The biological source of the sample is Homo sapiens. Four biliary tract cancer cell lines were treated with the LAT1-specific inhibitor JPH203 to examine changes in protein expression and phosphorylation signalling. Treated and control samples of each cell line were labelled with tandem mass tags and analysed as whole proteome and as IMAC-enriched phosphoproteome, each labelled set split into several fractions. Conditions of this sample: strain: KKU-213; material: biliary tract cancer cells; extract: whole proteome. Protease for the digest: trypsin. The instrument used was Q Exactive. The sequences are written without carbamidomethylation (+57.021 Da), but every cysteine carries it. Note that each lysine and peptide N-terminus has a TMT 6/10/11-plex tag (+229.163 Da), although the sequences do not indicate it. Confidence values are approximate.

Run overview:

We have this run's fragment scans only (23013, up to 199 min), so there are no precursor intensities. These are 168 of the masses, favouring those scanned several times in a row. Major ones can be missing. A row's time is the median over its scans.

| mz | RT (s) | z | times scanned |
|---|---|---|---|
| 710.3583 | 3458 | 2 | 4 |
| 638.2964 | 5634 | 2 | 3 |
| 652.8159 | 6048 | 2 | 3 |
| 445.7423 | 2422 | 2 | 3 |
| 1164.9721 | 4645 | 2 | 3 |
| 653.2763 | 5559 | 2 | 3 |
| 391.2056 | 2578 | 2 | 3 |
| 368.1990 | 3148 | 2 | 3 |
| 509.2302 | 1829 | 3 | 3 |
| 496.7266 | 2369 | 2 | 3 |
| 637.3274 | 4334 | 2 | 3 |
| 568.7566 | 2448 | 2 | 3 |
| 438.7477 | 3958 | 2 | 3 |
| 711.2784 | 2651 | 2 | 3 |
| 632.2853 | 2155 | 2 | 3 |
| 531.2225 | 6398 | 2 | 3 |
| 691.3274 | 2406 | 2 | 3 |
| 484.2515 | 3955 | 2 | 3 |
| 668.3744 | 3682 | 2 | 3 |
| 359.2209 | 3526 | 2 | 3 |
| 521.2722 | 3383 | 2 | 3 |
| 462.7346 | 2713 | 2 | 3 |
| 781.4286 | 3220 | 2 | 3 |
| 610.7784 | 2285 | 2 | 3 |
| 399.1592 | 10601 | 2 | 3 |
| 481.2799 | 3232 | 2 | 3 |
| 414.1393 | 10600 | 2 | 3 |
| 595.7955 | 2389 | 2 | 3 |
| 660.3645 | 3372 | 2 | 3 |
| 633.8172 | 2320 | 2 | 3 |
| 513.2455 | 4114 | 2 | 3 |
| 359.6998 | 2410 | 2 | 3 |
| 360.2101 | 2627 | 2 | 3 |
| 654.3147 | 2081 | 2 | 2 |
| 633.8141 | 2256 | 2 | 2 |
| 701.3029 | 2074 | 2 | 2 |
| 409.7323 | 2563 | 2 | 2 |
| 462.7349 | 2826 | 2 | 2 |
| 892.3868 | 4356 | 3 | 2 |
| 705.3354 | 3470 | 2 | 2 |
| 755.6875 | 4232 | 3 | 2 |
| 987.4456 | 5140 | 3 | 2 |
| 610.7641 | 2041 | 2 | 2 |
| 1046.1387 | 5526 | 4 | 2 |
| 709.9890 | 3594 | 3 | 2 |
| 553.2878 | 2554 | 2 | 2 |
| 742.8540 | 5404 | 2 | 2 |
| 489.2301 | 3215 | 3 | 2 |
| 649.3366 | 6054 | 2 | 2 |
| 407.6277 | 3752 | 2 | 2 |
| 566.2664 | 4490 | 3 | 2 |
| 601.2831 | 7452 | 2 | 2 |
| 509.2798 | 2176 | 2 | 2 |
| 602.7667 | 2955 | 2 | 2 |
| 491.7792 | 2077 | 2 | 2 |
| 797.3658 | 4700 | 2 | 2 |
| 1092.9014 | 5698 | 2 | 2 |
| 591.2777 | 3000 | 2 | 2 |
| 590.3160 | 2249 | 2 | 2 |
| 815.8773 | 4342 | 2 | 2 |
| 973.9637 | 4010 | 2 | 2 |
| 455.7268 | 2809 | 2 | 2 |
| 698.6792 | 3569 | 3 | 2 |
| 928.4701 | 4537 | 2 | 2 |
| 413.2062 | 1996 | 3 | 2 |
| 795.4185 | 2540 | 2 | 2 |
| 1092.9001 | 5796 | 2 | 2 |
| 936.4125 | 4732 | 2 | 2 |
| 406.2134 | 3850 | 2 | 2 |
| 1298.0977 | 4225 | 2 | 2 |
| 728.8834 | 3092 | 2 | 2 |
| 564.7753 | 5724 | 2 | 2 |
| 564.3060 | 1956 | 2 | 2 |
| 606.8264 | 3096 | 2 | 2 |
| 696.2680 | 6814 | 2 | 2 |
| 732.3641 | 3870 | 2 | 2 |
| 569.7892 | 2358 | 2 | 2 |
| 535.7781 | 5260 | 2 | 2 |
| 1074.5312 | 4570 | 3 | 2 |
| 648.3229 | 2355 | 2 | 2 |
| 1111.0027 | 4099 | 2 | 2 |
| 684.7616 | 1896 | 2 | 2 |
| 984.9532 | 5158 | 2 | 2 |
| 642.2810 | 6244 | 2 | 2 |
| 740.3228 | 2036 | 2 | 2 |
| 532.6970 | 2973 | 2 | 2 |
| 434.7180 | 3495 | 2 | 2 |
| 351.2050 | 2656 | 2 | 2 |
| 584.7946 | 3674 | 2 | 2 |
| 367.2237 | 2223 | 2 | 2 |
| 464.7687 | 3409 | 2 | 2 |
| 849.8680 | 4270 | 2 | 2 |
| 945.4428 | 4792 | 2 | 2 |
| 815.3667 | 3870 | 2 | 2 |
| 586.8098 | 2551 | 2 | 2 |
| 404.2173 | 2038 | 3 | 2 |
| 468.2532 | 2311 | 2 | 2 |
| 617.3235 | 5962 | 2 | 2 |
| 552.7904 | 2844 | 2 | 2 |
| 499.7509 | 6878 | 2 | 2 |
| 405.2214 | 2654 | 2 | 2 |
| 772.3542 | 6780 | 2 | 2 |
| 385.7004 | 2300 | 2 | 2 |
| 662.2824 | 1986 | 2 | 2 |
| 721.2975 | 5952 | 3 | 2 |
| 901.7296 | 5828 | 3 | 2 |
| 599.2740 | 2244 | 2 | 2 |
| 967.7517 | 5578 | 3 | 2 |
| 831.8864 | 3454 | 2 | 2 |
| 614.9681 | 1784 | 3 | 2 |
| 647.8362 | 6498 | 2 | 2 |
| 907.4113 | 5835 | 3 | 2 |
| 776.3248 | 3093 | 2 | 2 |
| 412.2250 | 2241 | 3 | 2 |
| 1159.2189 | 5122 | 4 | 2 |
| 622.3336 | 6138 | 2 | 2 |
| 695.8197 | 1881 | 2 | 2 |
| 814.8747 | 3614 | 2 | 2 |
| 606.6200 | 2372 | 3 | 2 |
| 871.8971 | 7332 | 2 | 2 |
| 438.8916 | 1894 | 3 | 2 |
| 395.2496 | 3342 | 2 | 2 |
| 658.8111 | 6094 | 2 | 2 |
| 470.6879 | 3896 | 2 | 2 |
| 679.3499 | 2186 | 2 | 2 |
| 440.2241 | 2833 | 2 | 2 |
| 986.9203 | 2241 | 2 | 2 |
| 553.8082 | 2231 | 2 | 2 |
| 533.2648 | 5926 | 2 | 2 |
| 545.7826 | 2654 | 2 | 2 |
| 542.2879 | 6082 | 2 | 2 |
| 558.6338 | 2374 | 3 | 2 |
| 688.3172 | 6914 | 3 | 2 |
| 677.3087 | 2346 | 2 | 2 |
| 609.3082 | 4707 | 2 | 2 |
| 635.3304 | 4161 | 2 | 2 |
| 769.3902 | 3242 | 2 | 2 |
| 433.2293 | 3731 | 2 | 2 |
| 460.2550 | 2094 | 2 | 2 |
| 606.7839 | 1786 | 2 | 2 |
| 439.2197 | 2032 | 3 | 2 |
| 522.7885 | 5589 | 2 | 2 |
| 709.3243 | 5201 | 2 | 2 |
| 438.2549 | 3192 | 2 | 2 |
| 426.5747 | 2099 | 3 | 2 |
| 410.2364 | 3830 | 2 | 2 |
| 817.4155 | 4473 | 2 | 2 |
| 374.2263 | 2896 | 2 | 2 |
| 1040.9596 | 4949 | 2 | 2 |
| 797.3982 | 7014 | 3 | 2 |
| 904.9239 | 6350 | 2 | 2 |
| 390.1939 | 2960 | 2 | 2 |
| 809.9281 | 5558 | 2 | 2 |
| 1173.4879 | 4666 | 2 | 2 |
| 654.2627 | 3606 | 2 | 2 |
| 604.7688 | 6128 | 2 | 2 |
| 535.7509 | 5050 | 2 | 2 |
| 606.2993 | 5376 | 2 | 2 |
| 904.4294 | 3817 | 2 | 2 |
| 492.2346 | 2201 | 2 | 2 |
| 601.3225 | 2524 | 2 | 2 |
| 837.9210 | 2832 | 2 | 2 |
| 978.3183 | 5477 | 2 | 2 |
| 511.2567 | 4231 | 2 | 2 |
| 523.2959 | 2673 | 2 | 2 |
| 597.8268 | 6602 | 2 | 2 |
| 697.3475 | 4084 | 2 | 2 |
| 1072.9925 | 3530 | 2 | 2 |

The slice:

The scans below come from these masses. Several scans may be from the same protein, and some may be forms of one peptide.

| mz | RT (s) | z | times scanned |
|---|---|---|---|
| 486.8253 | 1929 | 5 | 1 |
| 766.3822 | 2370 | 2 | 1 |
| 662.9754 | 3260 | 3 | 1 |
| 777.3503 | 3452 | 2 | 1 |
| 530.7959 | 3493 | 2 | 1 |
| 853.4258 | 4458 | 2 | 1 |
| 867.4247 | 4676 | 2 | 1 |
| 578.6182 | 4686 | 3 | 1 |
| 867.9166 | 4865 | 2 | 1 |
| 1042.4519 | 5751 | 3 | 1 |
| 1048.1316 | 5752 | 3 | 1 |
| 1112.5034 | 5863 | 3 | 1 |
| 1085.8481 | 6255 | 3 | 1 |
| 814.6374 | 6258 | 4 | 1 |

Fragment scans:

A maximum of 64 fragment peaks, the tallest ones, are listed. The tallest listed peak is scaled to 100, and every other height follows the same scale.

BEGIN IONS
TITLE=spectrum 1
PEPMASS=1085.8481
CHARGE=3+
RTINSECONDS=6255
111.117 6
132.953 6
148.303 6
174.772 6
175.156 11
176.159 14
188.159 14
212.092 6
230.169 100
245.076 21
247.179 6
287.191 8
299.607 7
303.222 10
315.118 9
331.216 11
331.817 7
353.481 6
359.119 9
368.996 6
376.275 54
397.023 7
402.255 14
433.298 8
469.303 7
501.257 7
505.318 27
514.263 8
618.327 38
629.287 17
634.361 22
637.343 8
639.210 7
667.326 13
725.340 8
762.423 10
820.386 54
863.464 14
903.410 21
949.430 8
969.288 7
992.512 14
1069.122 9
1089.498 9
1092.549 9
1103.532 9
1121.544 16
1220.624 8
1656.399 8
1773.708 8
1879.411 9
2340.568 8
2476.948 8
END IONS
Proposed peptide: TATDSDERIDDEIDTEVEETQEEK, 99%
From: Zinc finger CCCH domain-containing protein 8 (ZC3H8, Q8N5P1)
Peak identities:
- 376.275: y1 +K
- 505.318: y2 +E
- 634.361: y3 +E
- 762.423: y4 +Q
- 863.464: y5 +T
- 992.512: y6 +E
- 1121.544: y7 +E
- 1220.624: y8 +V
- 331.216: b1 +T
- 402.255: b2 +A
- 618.327: b4 +TD
- 820.386: b6 +SD
- 949.430: b7 +E
- 667.326: b10(2+) +RID
- 903.410: b14(2+)
- 1103.532: y7-H2O
- 303.222: a1
- 245.076: internal DE
- 514.263: internal DERI
- 230.169: whole tag

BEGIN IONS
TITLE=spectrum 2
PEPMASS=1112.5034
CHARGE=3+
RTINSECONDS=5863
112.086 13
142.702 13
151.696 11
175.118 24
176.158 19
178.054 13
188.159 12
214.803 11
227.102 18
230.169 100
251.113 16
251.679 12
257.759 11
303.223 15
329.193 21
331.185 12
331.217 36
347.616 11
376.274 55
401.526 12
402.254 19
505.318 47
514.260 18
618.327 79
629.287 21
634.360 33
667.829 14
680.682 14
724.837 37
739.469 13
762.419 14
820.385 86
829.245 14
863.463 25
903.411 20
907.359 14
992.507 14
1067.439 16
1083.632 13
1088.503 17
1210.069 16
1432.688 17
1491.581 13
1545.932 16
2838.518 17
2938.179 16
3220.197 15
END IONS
Relative to scan 1, the neutral mass is about 79.97 Da heavier. Shared peaks include that scan's b6, b14(2+), y1, y2, y3, y4, y5 and y6.
Proposed peptide: TATDSDERIDDEIDT[Phospho]EVEETQEEK, 99%
From: Zinc finger CCCH domain-containing protein 8 (ZC3H8, Q8N5P1)
Peak identities:
- 376.274: y1 +K
- 505.318: y2 +E
- 634.360: y3 +E
- 762.419: y4 +Q
- 863.463: y5 +T
- 992.507: y6 +E
- 331.217: b1 +T
- 402.254: b2 +A
- 618.327: b4 +TD
- 820.385: b6 +SD
- 724.837: b11(2+)
- 903.411: b14(2+) +EID
- 1432.688: y10-H3PO4
- 1088.503: b8-NH3
- 303.223: a1
- 514.260: internal DERI
- 112.086: immonium R-NH3
- 230.169: whole tag

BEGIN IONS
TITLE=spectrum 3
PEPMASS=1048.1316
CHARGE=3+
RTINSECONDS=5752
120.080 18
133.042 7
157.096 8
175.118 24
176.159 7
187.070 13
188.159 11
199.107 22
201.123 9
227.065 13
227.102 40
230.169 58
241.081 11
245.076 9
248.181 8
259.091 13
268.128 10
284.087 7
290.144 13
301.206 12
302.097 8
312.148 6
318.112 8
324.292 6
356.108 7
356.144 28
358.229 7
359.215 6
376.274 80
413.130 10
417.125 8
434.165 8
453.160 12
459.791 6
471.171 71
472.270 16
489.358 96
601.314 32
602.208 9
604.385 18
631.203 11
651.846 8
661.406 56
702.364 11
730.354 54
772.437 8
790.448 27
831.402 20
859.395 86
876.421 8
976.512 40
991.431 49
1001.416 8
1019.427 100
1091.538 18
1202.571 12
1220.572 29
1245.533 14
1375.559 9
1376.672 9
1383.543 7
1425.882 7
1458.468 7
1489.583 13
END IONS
Proposed peptide: AGNEEECPEEDM[Oxidation]EGVEDGEEGDLK as its M+1 isotope, 90%
From: Lysine-specific demethylase 4A (KDM4A, O75164)
Peak identities:
- 376.274: y1 +K
- 489.358: y2 +L
- 604.385: y3 +D
- 661.406: y4 +G
- 790.448: y5 +E
- 976.512: y7 +GE
- 1091.538: y8 +D
- 1220.572: y9 +E
- 1376.672: y11 +GV
- 301.206: b1 +A
- 358.229: b2 +G
- 472.270: b3 +N
- 601.314: b4 +E
- 730.354: b5 +E
- 859.395: b6 +E
- 1019.427: b7 +C
- 1245.533: b9 +PE
- 1489.583: b11 +ED
- 772.437: y5-H2O
- 1202.571: y9-H2O
- 1383.543: y22-H2O(2+)
- 1001.416: b7-H2O
- 702.364: a5
- 831.402: a6
- 991.431: a7
- 157.096: internal GV
- 187.070: internal EG
- 199.107: internal PE-CO
- 227.065: internal ED-H2O
- 227.102: internal PE
- 241.081: internal EE-H2O
- 245.076: internal ED
- 259.091: internal EE
- 284.087: internal EDG-H2O
- 302.097: internal EDG
- 356.144: internal PEE
- 471.171: internal PEED
- 133.042: immonium C(cam)
- 230.169: whole tag

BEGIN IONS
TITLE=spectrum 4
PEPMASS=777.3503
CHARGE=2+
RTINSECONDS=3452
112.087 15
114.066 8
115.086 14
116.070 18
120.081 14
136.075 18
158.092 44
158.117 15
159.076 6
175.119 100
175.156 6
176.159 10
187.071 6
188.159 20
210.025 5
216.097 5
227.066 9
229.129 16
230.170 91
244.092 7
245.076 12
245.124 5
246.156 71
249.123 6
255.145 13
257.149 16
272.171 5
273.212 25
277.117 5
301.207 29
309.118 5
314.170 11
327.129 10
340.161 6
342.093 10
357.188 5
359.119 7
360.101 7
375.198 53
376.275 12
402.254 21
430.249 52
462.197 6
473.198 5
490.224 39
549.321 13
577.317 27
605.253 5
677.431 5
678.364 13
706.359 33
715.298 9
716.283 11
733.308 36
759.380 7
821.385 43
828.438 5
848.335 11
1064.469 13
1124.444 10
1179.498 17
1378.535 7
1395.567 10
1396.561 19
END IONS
Proposed peptide: AEFEDQDDEAR, 99%
From: Ribosome biogenesis protein BMS1 homolog (BMS1, Q14692)
Peak identities:
- 175.119: y1 +R
- 246.156: y2 +A
- 375.198: y3 +E
- 490.224: y4 +D
- 605.253: y5 +D
- 733.308: y6 +Q
- 848.335: y7 +D
- 1124.444: y9 +FE
- 301.207: b1 +A
- 430.249: b2 +E
- 577.317: b3 +F
- 706.359: b4 +E
- 821.385: b5 +D
- 1064.469: b7 +QD
- 1179.498: b8 +D
- 158.092: y1-NH3
- 229.129: y2-NH3
- 357.188: y3-H2O
- 473.198: y4-NH3
- 715.298: y6-H2O
- 716.283: y6-NH3
- 273.212: a1
- 402.254: a2
- 549.321: a3
- 678.364: a4
- 216.097: internal DQ-CO
- 227.066: internal ED-H2O
- 244.092: internal DQ
- 245.076: internal ED
- 249.123: internal EF-CO
- 277.117: internal EF
- 342.093: internal DDE-H2O
- 359.119: internal DQD
- 360.101: internal DDE
- 112.087: immonium R-NH3
- 120.081: immonium F
- 230.170: whole tag

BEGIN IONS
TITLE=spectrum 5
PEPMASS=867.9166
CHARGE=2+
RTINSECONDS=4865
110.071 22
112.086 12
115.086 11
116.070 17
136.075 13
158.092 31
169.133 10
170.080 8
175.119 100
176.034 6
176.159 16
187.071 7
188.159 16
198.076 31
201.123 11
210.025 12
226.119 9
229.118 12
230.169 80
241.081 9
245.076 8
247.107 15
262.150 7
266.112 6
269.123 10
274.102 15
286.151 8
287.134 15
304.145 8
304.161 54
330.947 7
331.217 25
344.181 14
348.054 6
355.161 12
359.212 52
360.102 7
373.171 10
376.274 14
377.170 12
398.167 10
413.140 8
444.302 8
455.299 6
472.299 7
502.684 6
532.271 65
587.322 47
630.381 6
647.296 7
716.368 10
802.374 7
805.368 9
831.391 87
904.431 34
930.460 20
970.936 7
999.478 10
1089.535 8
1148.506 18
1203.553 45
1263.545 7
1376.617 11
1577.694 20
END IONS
Proposed peptide: ELN[Deamidated]EDVSADVEER, 99%
From: Gem-associated protein 5 (GEMIN5, Q8TEQ6)
Peak identities:
- 175.119: y1 +R
- 304.161: y2 +E
- 532.271: y4 +VE
- 647.296: y5 +D
- 805.368: y7 +SA
- 904.431: y8 +V
- 1148.506: y10 +ED
- 1376.617: y12 +LN[Deamidated]
- 359.212: b1 +E
- 472.299: b2 +L
- 587.322: b3 +N[Deamidated]
- 716.368: b4 +E
- 831.391: b5 +D
- 930.460: b6 +V
- 1203.553: b9 +SAD
- 158.092: y1-NH3
- 286.151: y2-H2O
- 287.134: y2-NH3
- 999.478: b7-H2O
- 331.217: a1
- 444.302: a2
- 187.071: internal AD
- 201.123: internal LN[Deamidated]-CO
- 229.118: internal LN[Deamidated]
- 245.076: internal N[Deamidated]E
- 274.102: internal SAD
- 360.102: internal N[Deamidated]ED
- 373.171: internal DVSA
- 112.086: immonium R-NH3
- 230.169: whole tag

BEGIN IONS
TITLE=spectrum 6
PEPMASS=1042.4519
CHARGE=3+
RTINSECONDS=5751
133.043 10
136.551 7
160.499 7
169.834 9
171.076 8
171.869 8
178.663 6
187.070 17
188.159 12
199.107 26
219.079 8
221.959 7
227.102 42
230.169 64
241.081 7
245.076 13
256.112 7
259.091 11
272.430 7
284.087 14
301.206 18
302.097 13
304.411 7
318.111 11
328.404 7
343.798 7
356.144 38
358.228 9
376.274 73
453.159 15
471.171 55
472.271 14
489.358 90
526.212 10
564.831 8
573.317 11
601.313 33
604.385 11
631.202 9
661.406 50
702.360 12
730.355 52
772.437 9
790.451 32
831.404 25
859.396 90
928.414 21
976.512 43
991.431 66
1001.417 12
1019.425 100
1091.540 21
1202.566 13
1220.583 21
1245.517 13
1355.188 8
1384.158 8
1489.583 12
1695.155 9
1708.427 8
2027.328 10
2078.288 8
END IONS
Proposed peptide: AGNEEECPEEDMEGVEDGEEGDLK, 99%
From: Lysine-specific demethylase 4A (KDM4A, O75164)
Peak identities:
- 376.274: y1 +K
- 489.358: y2 +L
- 604.385: y3 +D
- 661.406: y4 +G
- 790.451: y5 +E
- 976.512: y7 +GE
- 1091.540: y8 +D
- 1220.583: y9 +E
- 301.206: b1 +A
- 358.228: b2 +G
- 472.271: b3 +N
- 601.313: b4 +E
- 730.355: b5 +E
- 859.396: b6 +E
- 1019.425: b7 +C
- 1245.517: b9 +PE
- 1489.583: b11 +ED
- 772.437: y5-H2O
- 1202.566: y9-H2O
- 1001.417: b7-H2O
- 573.317: a4
- 702.360: a5
- 831.404: a6
- 991.431: a7
- 187.070: internal EG
- 199.107: internal PE-CO
- 227.102: internal PE
- 241.081: internal EE-H2O
- 245.076: internal ED
- 259.091: internal EE
- 284.087: internal EDG-H2O
- 302.097: internal EDG
- 318.111: internal MEG
- 356.144: internal PEE
- 471.171: internal PEED
- 133.043: immonium C(cam)
- 230.169: whole tag

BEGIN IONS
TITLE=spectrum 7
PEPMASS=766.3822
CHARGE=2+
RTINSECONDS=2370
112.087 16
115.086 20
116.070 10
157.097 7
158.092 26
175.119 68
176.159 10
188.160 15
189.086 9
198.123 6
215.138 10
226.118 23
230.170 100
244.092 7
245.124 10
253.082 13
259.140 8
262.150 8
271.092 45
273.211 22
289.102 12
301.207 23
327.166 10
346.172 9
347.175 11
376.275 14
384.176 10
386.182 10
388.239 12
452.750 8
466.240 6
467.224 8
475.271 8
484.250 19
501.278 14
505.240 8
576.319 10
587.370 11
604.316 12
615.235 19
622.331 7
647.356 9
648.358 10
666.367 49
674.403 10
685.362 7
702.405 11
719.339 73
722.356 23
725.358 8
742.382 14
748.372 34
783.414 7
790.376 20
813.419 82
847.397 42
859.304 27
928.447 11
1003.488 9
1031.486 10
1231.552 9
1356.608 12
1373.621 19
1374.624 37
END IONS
Proposed peptide: ASSEDAGPSPQTR, 99%
From: Isoform 10 of Sickle tail protein homolog (KIAA1217, Q5T5P2-10) (or a close relative)
Peak identities:
- 175.119: y1 +R
- 501.278: y4 +PQT
- 685.362: y6 +PS
- 742.382: y7 +G
- 813.419: y8 +A
- 928.447: y9 +D
- 1231.552: y12 +SSE
- 301.207: b1 +A
- 388.239: b2 +S
- 475.271: b3 +S
- 604.316: b4 +E
- 719.339: b5 +D
- 790.376: b6 +A
- 847.397: b7 +G
- 1031.486: b9 +PS
- 158.092: y1-NH3
- 259.140: y2-NH3
- 484.250: y4-NH3
- 725.358: y7-NH3
- 273.211: a1
- 576.319: a4
- 1003.488: a9
- 198.123: internal PQ-CO
- 226.118: internal PQ
- 244.092: internal DAG
- 327.166: internal PQT
- 112.087: immonium R-NH3
- 230.170: whole tag

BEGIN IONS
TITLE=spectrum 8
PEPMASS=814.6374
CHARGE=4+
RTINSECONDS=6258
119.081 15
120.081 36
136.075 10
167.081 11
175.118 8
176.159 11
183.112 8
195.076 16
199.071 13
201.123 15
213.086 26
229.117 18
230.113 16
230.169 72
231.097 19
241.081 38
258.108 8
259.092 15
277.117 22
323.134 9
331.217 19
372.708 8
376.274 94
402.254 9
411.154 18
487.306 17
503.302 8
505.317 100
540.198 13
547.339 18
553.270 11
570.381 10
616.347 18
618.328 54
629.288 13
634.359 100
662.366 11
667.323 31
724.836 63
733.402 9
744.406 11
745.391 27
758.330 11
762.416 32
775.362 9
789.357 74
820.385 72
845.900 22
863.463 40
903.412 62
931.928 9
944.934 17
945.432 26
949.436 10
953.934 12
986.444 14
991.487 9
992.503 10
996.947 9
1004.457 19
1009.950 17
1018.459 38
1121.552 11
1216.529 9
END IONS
The same neutral mass as scan 1, at another charge and at about the same time. Shared peaks include that scan's b14(2+), y1, y2, y3, y4, y5, y6 and y7.
Proposed peptide: TATDSDERIDDEIDTEVEETQEEK, 99%
From: Zinc finger CCCH domain-containing protein 8 (ZC3H8, Q8N5P1)
Peak identities:
- 376.274: y1 +K
- 505.317: y2 +E
- 634.359: y3 +E
- 762.416: y4 +Q
- 863.463: y5 +T
- 992.503: y6 +E
- 1121.552: y7 +E
- 331.217: b1 +T
- 402.254: b2 +A
- 503.302: b3 +T
- 618.328: b4 +D
- 820.385: b6 +SD
- 949.436: b7 +E
- 553.270: b8(2+) +R
- 667.323: b10(2+) +ID
- 724.836: b11(2+) +D
- 789.357: b12(2+) +E
- 845.900: b13(2+) +I
- 903.412: b14(2+) +D
- 953.934: b15(2+) +T
- 1018.459: b16(2+) +E
- 487.306: y2-H2O
- 616.347: y3-H2O
- 744.406: y4-H2O
- 745.391: y4-NH3
- 372.708: y4-H2O(2+)
- 944.934: b15-H2O(2+)
- 1009.950: b16-NH3(2+)
- 201.123: internal ID-CO
- 213.086: internal TE-H2O
- 229.117: internal ID
- 230.113: internal TQ
- 231.097: internal TE
- 241.081: internal EE-H2O
- 258.108: internal QE
- 259.092: internal EE
- 230.169: whole tag
- 945.432: b15-H2O(2+) 13C

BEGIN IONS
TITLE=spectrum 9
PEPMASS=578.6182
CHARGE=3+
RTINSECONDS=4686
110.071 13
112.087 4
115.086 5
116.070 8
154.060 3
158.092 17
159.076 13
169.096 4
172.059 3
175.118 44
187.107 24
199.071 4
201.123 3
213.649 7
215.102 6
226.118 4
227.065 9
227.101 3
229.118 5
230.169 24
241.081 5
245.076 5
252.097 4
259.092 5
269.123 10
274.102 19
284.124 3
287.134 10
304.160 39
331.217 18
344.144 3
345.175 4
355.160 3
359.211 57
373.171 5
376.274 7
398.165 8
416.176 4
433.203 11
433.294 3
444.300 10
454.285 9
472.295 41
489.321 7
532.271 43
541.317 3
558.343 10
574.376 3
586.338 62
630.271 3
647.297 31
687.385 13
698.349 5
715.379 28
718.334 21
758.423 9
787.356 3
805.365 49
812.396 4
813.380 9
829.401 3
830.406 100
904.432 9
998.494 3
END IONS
Relative to scan 5, this peptide measures about 0.99 Da lighter. Recurring here: that scan's b1, b2, y1, y2, y4, y5, y7 and y8. Moved by the same mass: that scan's b3 to 586.338, b4 to 715.379, b5 to 830.406.
Proposed peptide: ELNEDVSADVEER, 99%
From: Gem-associated protein 5 (GEMIN5, Q8TEQ6)
Peak identities:
- 175.118: y1 +R
- 304.160: y2 +E
- 433.203: y3 +E
- 532.271: y4 +V
- 647.297: y5 +D
- 718.334: y6 +A
- 805.365: y7 +S
- 904.432: y8 +V
- 359.211: b1 +E
- 472.295: b2 +L
- 586.338: b3 +N
- 715.379: b4 +E
- 830.406: b5 +D
- 158.092: y1-NH3
- 287.134: y2-NH3
- 416.176: y3-NH3
- 630.271: y5-NH3
- 787.356: y7-H2O
- 454.285: b2-H2O
- 698.349: b4-NH3
- 812.396: b5-H2O
- 813.380: b5-NH3
- 998.494: b7-H2O
- 331.217: a1
- 444.300: a2
- 558.343: a3
- 687.385: a4
- 159.076: internal SA
- 169.096: internal VS-H2O
- 187.107: internal VS
- 201.123: internal VE-CO
- 215.102: internal DV
- 227.065: internal ED-H2O
- 229.118: internal VE
- 241.081: internal EE-H2O
- 245.076: internal ED
- 259.092: internal EE
- 274.102: internal SAD
- 344.144: internal EDV
- 373.171: internal DVSA
- 112.087: immonium R-NH3
- 230.169: whole tag

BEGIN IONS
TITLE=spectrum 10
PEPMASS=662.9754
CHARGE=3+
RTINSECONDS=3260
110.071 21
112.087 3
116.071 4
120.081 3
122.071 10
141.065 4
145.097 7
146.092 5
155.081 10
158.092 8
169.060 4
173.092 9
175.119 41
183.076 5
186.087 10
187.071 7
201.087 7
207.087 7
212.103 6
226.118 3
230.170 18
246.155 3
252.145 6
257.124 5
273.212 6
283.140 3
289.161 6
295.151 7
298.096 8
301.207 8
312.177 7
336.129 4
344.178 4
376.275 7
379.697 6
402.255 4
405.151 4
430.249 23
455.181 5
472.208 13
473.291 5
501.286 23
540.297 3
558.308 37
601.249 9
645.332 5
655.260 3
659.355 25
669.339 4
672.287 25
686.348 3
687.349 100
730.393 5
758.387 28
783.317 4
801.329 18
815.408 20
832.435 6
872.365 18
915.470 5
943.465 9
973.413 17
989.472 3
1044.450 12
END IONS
Proposed peptide: AEAGEAGQATAEAECHR, 99%
From: Probable bifunctional dTTP/UTP pyrophosphatase/methyltransferase protein (ASMTL, O95671)
Peak identities:
- 175.119: y1 +R
- 312.177: y2 +H
- 472.208: y3 +C
- 601.249: y4 +E
- 672.287: y5 +A
- 801.329: y6 +E
- 872.365: y7 +A
- 973.413: y8 +T
- 1044.450: y9 +A
- 301.207: b1 +A
- 430.249: b2 +E
- 501.286: b3 +A
- 558.308: b4 +G
- 687.349: b5 +E
- 758.387: b6 +A
- 815.408: b7 +G
- 943.465: b8 +Q
- 158.092: y1-NH3
- 295.151: y2-NH3
- 455.181: y3-NH3
- 655.260: y5-NH3
- 783.317: y6-H2O
- 540.297: b4-H2O
- 669.339: b5-H2O
- 273.212: a1
- 402.255: a2
- 473.291: a3
- 659.355: a5
- 730.393: a6
- 915.470: a8
- 145.097: internal AT-CO
- 155.081: internal AT-H2O
- 169.060: internal GE-H2O
- 173.092: internal AT
- 183.076: internal EA-H2O
- 186.087: internal GQ
- 187.071: internal GE
- 201.087: internal EA
- 257.124: internal AGQ
- 298.096: internal CH
- 110.071: immonium H
- 112.087: immonium R-NH3
- 230.170: whole tag

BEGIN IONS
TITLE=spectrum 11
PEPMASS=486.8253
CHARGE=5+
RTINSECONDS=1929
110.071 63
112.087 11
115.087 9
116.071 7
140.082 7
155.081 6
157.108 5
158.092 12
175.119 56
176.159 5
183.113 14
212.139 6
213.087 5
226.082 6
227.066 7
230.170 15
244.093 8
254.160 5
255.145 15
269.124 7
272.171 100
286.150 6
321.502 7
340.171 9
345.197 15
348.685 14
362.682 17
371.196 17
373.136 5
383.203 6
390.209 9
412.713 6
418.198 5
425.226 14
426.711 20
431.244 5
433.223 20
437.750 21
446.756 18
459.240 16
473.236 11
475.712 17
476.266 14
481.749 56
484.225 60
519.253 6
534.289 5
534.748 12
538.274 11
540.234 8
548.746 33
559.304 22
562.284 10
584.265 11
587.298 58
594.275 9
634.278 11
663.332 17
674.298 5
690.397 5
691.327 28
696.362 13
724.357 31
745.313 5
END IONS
Proposed peptide: DNQHQDEAEGDPGNRHEPR, 99%
From: Golgi integral membrane protein 4 (GOLIM4, O00461)
Peak identities:
- 175.119: y1 +R
- 272.171: y2 +P
- 538.274: y4 +HE
- 433.223: y7(2+) +GNR
- 481.749: y8(2+) +P
- 321.502: y8(3+)
- 345.197: b1 +D
- 459.240: b2 +N
- 587.298: b3 +Q
- 724.357: b4 +H
- 362.682: b4(2+)
- 426.711: b5(2+) +Q
- 484.225: b6(2+) +D
- 548.746: b7(2+) +E
- 584.265: b8(2+) +A
- 157.108: y1-H2O
- 158.092: y1-NH3
- 254.160: y2-H2O
- 255.145: y2-NH3
- 383.203: y3-H2O
- 473.236: y8-NH3(2+)
- 418.198: b5-NH3(2+)
- 475.712: b6-NH3(2+)
- 540.234: b7-NH3(2+)
- 431.244: a2
- 559.304: a3
- 696.362: a4
- 155.081: internal PG
- 213.087: internal DP
- 244.093: internal QD
- 269.124: internal PGN
- 373.136: internal QDE
- 425.226: internal PGNR
- 562.284: internal PGNRH
- 691.327: internal PGNRHE
- 110.071: immonium H
- 112.087: immonium R-NH3
- 230.170: whole tag

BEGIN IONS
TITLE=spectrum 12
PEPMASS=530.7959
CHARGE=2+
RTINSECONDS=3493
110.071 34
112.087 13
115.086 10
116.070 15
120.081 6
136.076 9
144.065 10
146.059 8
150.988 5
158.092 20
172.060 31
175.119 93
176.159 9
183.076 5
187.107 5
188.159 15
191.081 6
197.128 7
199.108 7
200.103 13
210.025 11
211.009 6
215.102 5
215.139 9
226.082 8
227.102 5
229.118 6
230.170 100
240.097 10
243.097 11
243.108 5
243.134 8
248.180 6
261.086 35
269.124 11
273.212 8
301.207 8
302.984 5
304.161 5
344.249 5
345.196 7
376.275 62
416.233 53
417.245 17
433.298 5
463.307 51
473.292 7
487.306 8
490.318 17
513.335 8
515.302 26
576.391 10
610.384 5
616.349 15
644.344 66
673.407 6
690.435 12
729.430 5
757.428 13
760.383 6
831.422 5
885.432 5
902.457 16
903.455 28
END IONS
Proposed peptide: ADVELER, 99%
From: Rapamycin-insensitive companion of mTOR (RICTOR, Q6R327)
Peak identities:
- 175.119: y1 +R
- 304.161: y2 +E
- 417.245: y3 +L
- 760.383: y6 +DVE
- 301.207: b1 +A
- 416.233: b2 +D
- 515.302: b3 +V
- 644.344: b4 +E
- 757.428: b5 +L
- 158.092: y1-NH3
- 273.212: a1
- 487.306: a3
- 616.349: a4
- 729.430: a5
- 112.087: immonium R-NH3
- 230.170: whole tag

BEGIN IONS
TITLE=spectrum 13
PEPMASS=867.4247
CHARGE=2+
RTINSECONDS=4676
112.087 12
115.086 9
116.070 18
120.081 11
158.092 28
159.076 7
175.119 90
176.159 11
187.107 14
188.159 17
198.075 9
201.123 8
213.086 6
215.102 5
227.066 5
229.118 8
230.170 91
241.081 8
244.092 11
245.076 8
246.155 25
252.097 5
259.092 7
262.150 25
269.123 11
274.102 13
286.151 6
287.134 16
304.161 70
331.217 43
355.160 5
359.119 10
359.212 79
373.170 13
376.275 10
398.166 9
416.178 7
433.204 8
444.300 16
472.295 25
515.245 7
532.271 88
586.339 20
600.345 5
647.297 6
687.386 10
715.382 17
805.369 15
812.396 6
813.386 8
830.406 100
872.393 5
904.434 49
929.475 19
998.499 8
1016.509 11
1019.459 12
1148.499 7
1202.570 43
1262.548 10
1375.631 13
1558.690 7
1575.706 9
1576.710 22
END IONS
The same neutral mass as scan 9, in a different charge state and at about the same time. Shared peaks include scan 9's b5, y1, y2, y3, y4, y5, y7 and y8.
Proposed peptide: ELNEDVSADVEER, 99%
From: Gem-associated protein 5 (GEMIN5, Q8TEQ6)
Peak identities:
- 175.119: y1 +R
- 304.161: y2 +E
- 433.204: y3 +E
- 532.271: y4 +V
- 647.297: y5 +D
- 805.369: y7 +SA
- 904.434: y8 +V
- 1019.459: y9 +D
- 1148.499: y10 +E
- 1262.548: y11 +N
- 1375.631: y12 +L
- 359.212: b1 +E
- 472.295: b2 +L
- 586.339: b3 +N
- 715.382: b4 +E
- 830.406: b5 +D
- 929.475: b6 +V
- 1016.509: b7 +S
- 1202.570: b9 +AD
- 158.092: y1-NH3
- 286.151: y2-H2O
- 287.134: y2-NH3
- 416.178: y3-NH3
- 515.245: y4-NH3
- 812.396: b5-H2O
- 813.386: b5-NH3
- 998.499: b7-H2O
- 331.217: a1
- 444.300: a2
- 687.386: a4
- 159.076: internal SA
- 187.107: internal VS
- 201.123: internal VE-CO
- 215.102: internal DV
- 227.066: internal ED-H2O
- 229.118: internal VE
- 241.081: internal EE-H2O
- 244.092: internal NE
- 245.076: internal ED
- 259.092: internal EE
- 274.102: internal SAD
- 359.119: internal NED
- 373.170: internal DVSA
- 112.087: immonium R-NH3
- 230.170: whole tag

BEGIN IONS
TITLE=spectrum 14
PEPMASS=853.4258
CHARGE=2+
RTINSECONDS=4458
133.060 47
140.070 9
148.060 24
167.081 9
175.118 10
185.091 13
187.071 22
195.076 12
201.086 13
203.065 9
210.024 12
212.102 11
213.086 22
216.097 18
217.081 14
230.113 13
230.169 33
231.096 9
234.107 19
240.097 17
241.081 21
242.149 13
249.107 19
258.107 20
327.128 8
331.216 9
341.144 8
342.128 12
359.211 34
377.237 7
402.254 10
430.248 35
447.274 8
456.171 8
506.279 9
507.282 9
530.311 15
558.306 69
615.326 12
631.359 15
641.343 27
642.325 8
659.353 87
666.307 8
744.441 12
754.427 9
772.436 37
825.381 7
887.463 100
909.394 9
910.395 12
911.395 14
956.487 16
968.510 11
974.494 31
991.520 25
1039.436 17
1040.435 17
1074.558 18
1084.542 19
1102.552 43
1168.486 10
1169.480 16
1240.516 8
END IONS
Proposed peptide: EAQTLDSQIQETN, 99%
From: a variant or close relative of Microtubule-associated protein 4 (MAP4, P27816)
Peak identities:
- 133.060: y1 +N
- 234.107: y2 +T
- 359.211: b1 +E
- 430.248: b2 +A
- 558.306: b3 +Q
- 659.353: b4 +T
- 772.436: b5 +L
- 887.463: b6 +D
- 974.494: b7 +S
- 1102.552: b8 +Q
- 216.097: y2-H2O
- 217.081: y2-NH3
- 641.343: b4-H2O
- 642.325: b4-NH3
- 754.427: b5-H2O
- 956.487: b7-H2O
- 1084.542: b8-H2O
- 331.216: a1
- 402.254: a2
- 530.311: a3
- 631.359: a4
- 744.441: a5
- 1074.558: a8
- 203.065: internal DS
- 212.102: internal QT-H2O
- 213.086: internal ET-H2O
- 230.113: internal QT
- 231.096: internal ET
- 240.097: internal QE-H2O
- 242.149: internal QI
- 258.107: internal QE
- 230.169: whole tag

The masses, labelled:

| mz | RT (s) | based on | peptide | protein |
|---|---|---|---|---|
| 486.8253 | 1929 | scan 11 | DNQHQDEAEGDPGNRHEPR | GOLIM4 |
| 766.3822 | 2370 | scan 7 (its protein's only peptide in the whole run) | ASSEDAGPSPQTR | Isoform 10 of Sickle tail protein homolog (Q5T5P2-10) (or a close relative) (rests on one peptide) |
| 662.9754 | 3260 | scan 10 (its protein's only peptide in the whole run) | AEAGEAGQATAEAECHR | ASMTL (rests on one peptide) |
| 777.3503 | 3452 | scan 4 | AEFEDQDDEAR | BMS1 |
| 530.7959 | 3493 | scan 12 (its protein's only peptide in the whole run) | ADVELER | RICTOR (rests on one peptide) |
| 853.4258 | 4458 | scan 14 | EAQTLDSQIQETN | a variant or close relative of MAP4 |
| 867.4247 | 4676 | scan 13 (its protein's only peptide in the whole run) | ELNEDVSADVEER | GEMIN5 (rests on one peptide) |
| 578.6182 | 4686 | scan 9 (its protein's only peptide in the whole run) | ELNEDVSADVEER | GEMIN5 (rests on one peptide) |
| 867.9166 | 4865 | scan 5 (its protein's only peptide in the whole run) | ELN[Deamidated]EDVSADVEER | GEMIN5 (rests on one peptide) |
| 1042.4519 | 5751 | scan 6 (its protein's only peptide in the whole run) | AGNEEECPEEDMEGVEDGEEGDLK | KDM4A (rests on one peptide) |
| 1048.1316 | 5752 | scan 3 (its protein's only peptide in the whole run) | AGNEEECPEEDM[Oxidation]EGVEDGEEGDLK as its M+1 isotope | KDM4A (rests on one peptide) |
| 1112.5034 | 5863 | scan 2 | TATDSDERIDDEIDT[Phospho]EVEETQEEK | ZC3H8 |
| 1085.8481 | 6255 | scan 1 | TATDSDERIDDEIDTEVEETQEEK | ZC3H8 |
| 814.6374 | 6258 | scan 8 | TATDSDERIDDEIDTEVEETQEEK | ZC3H8 |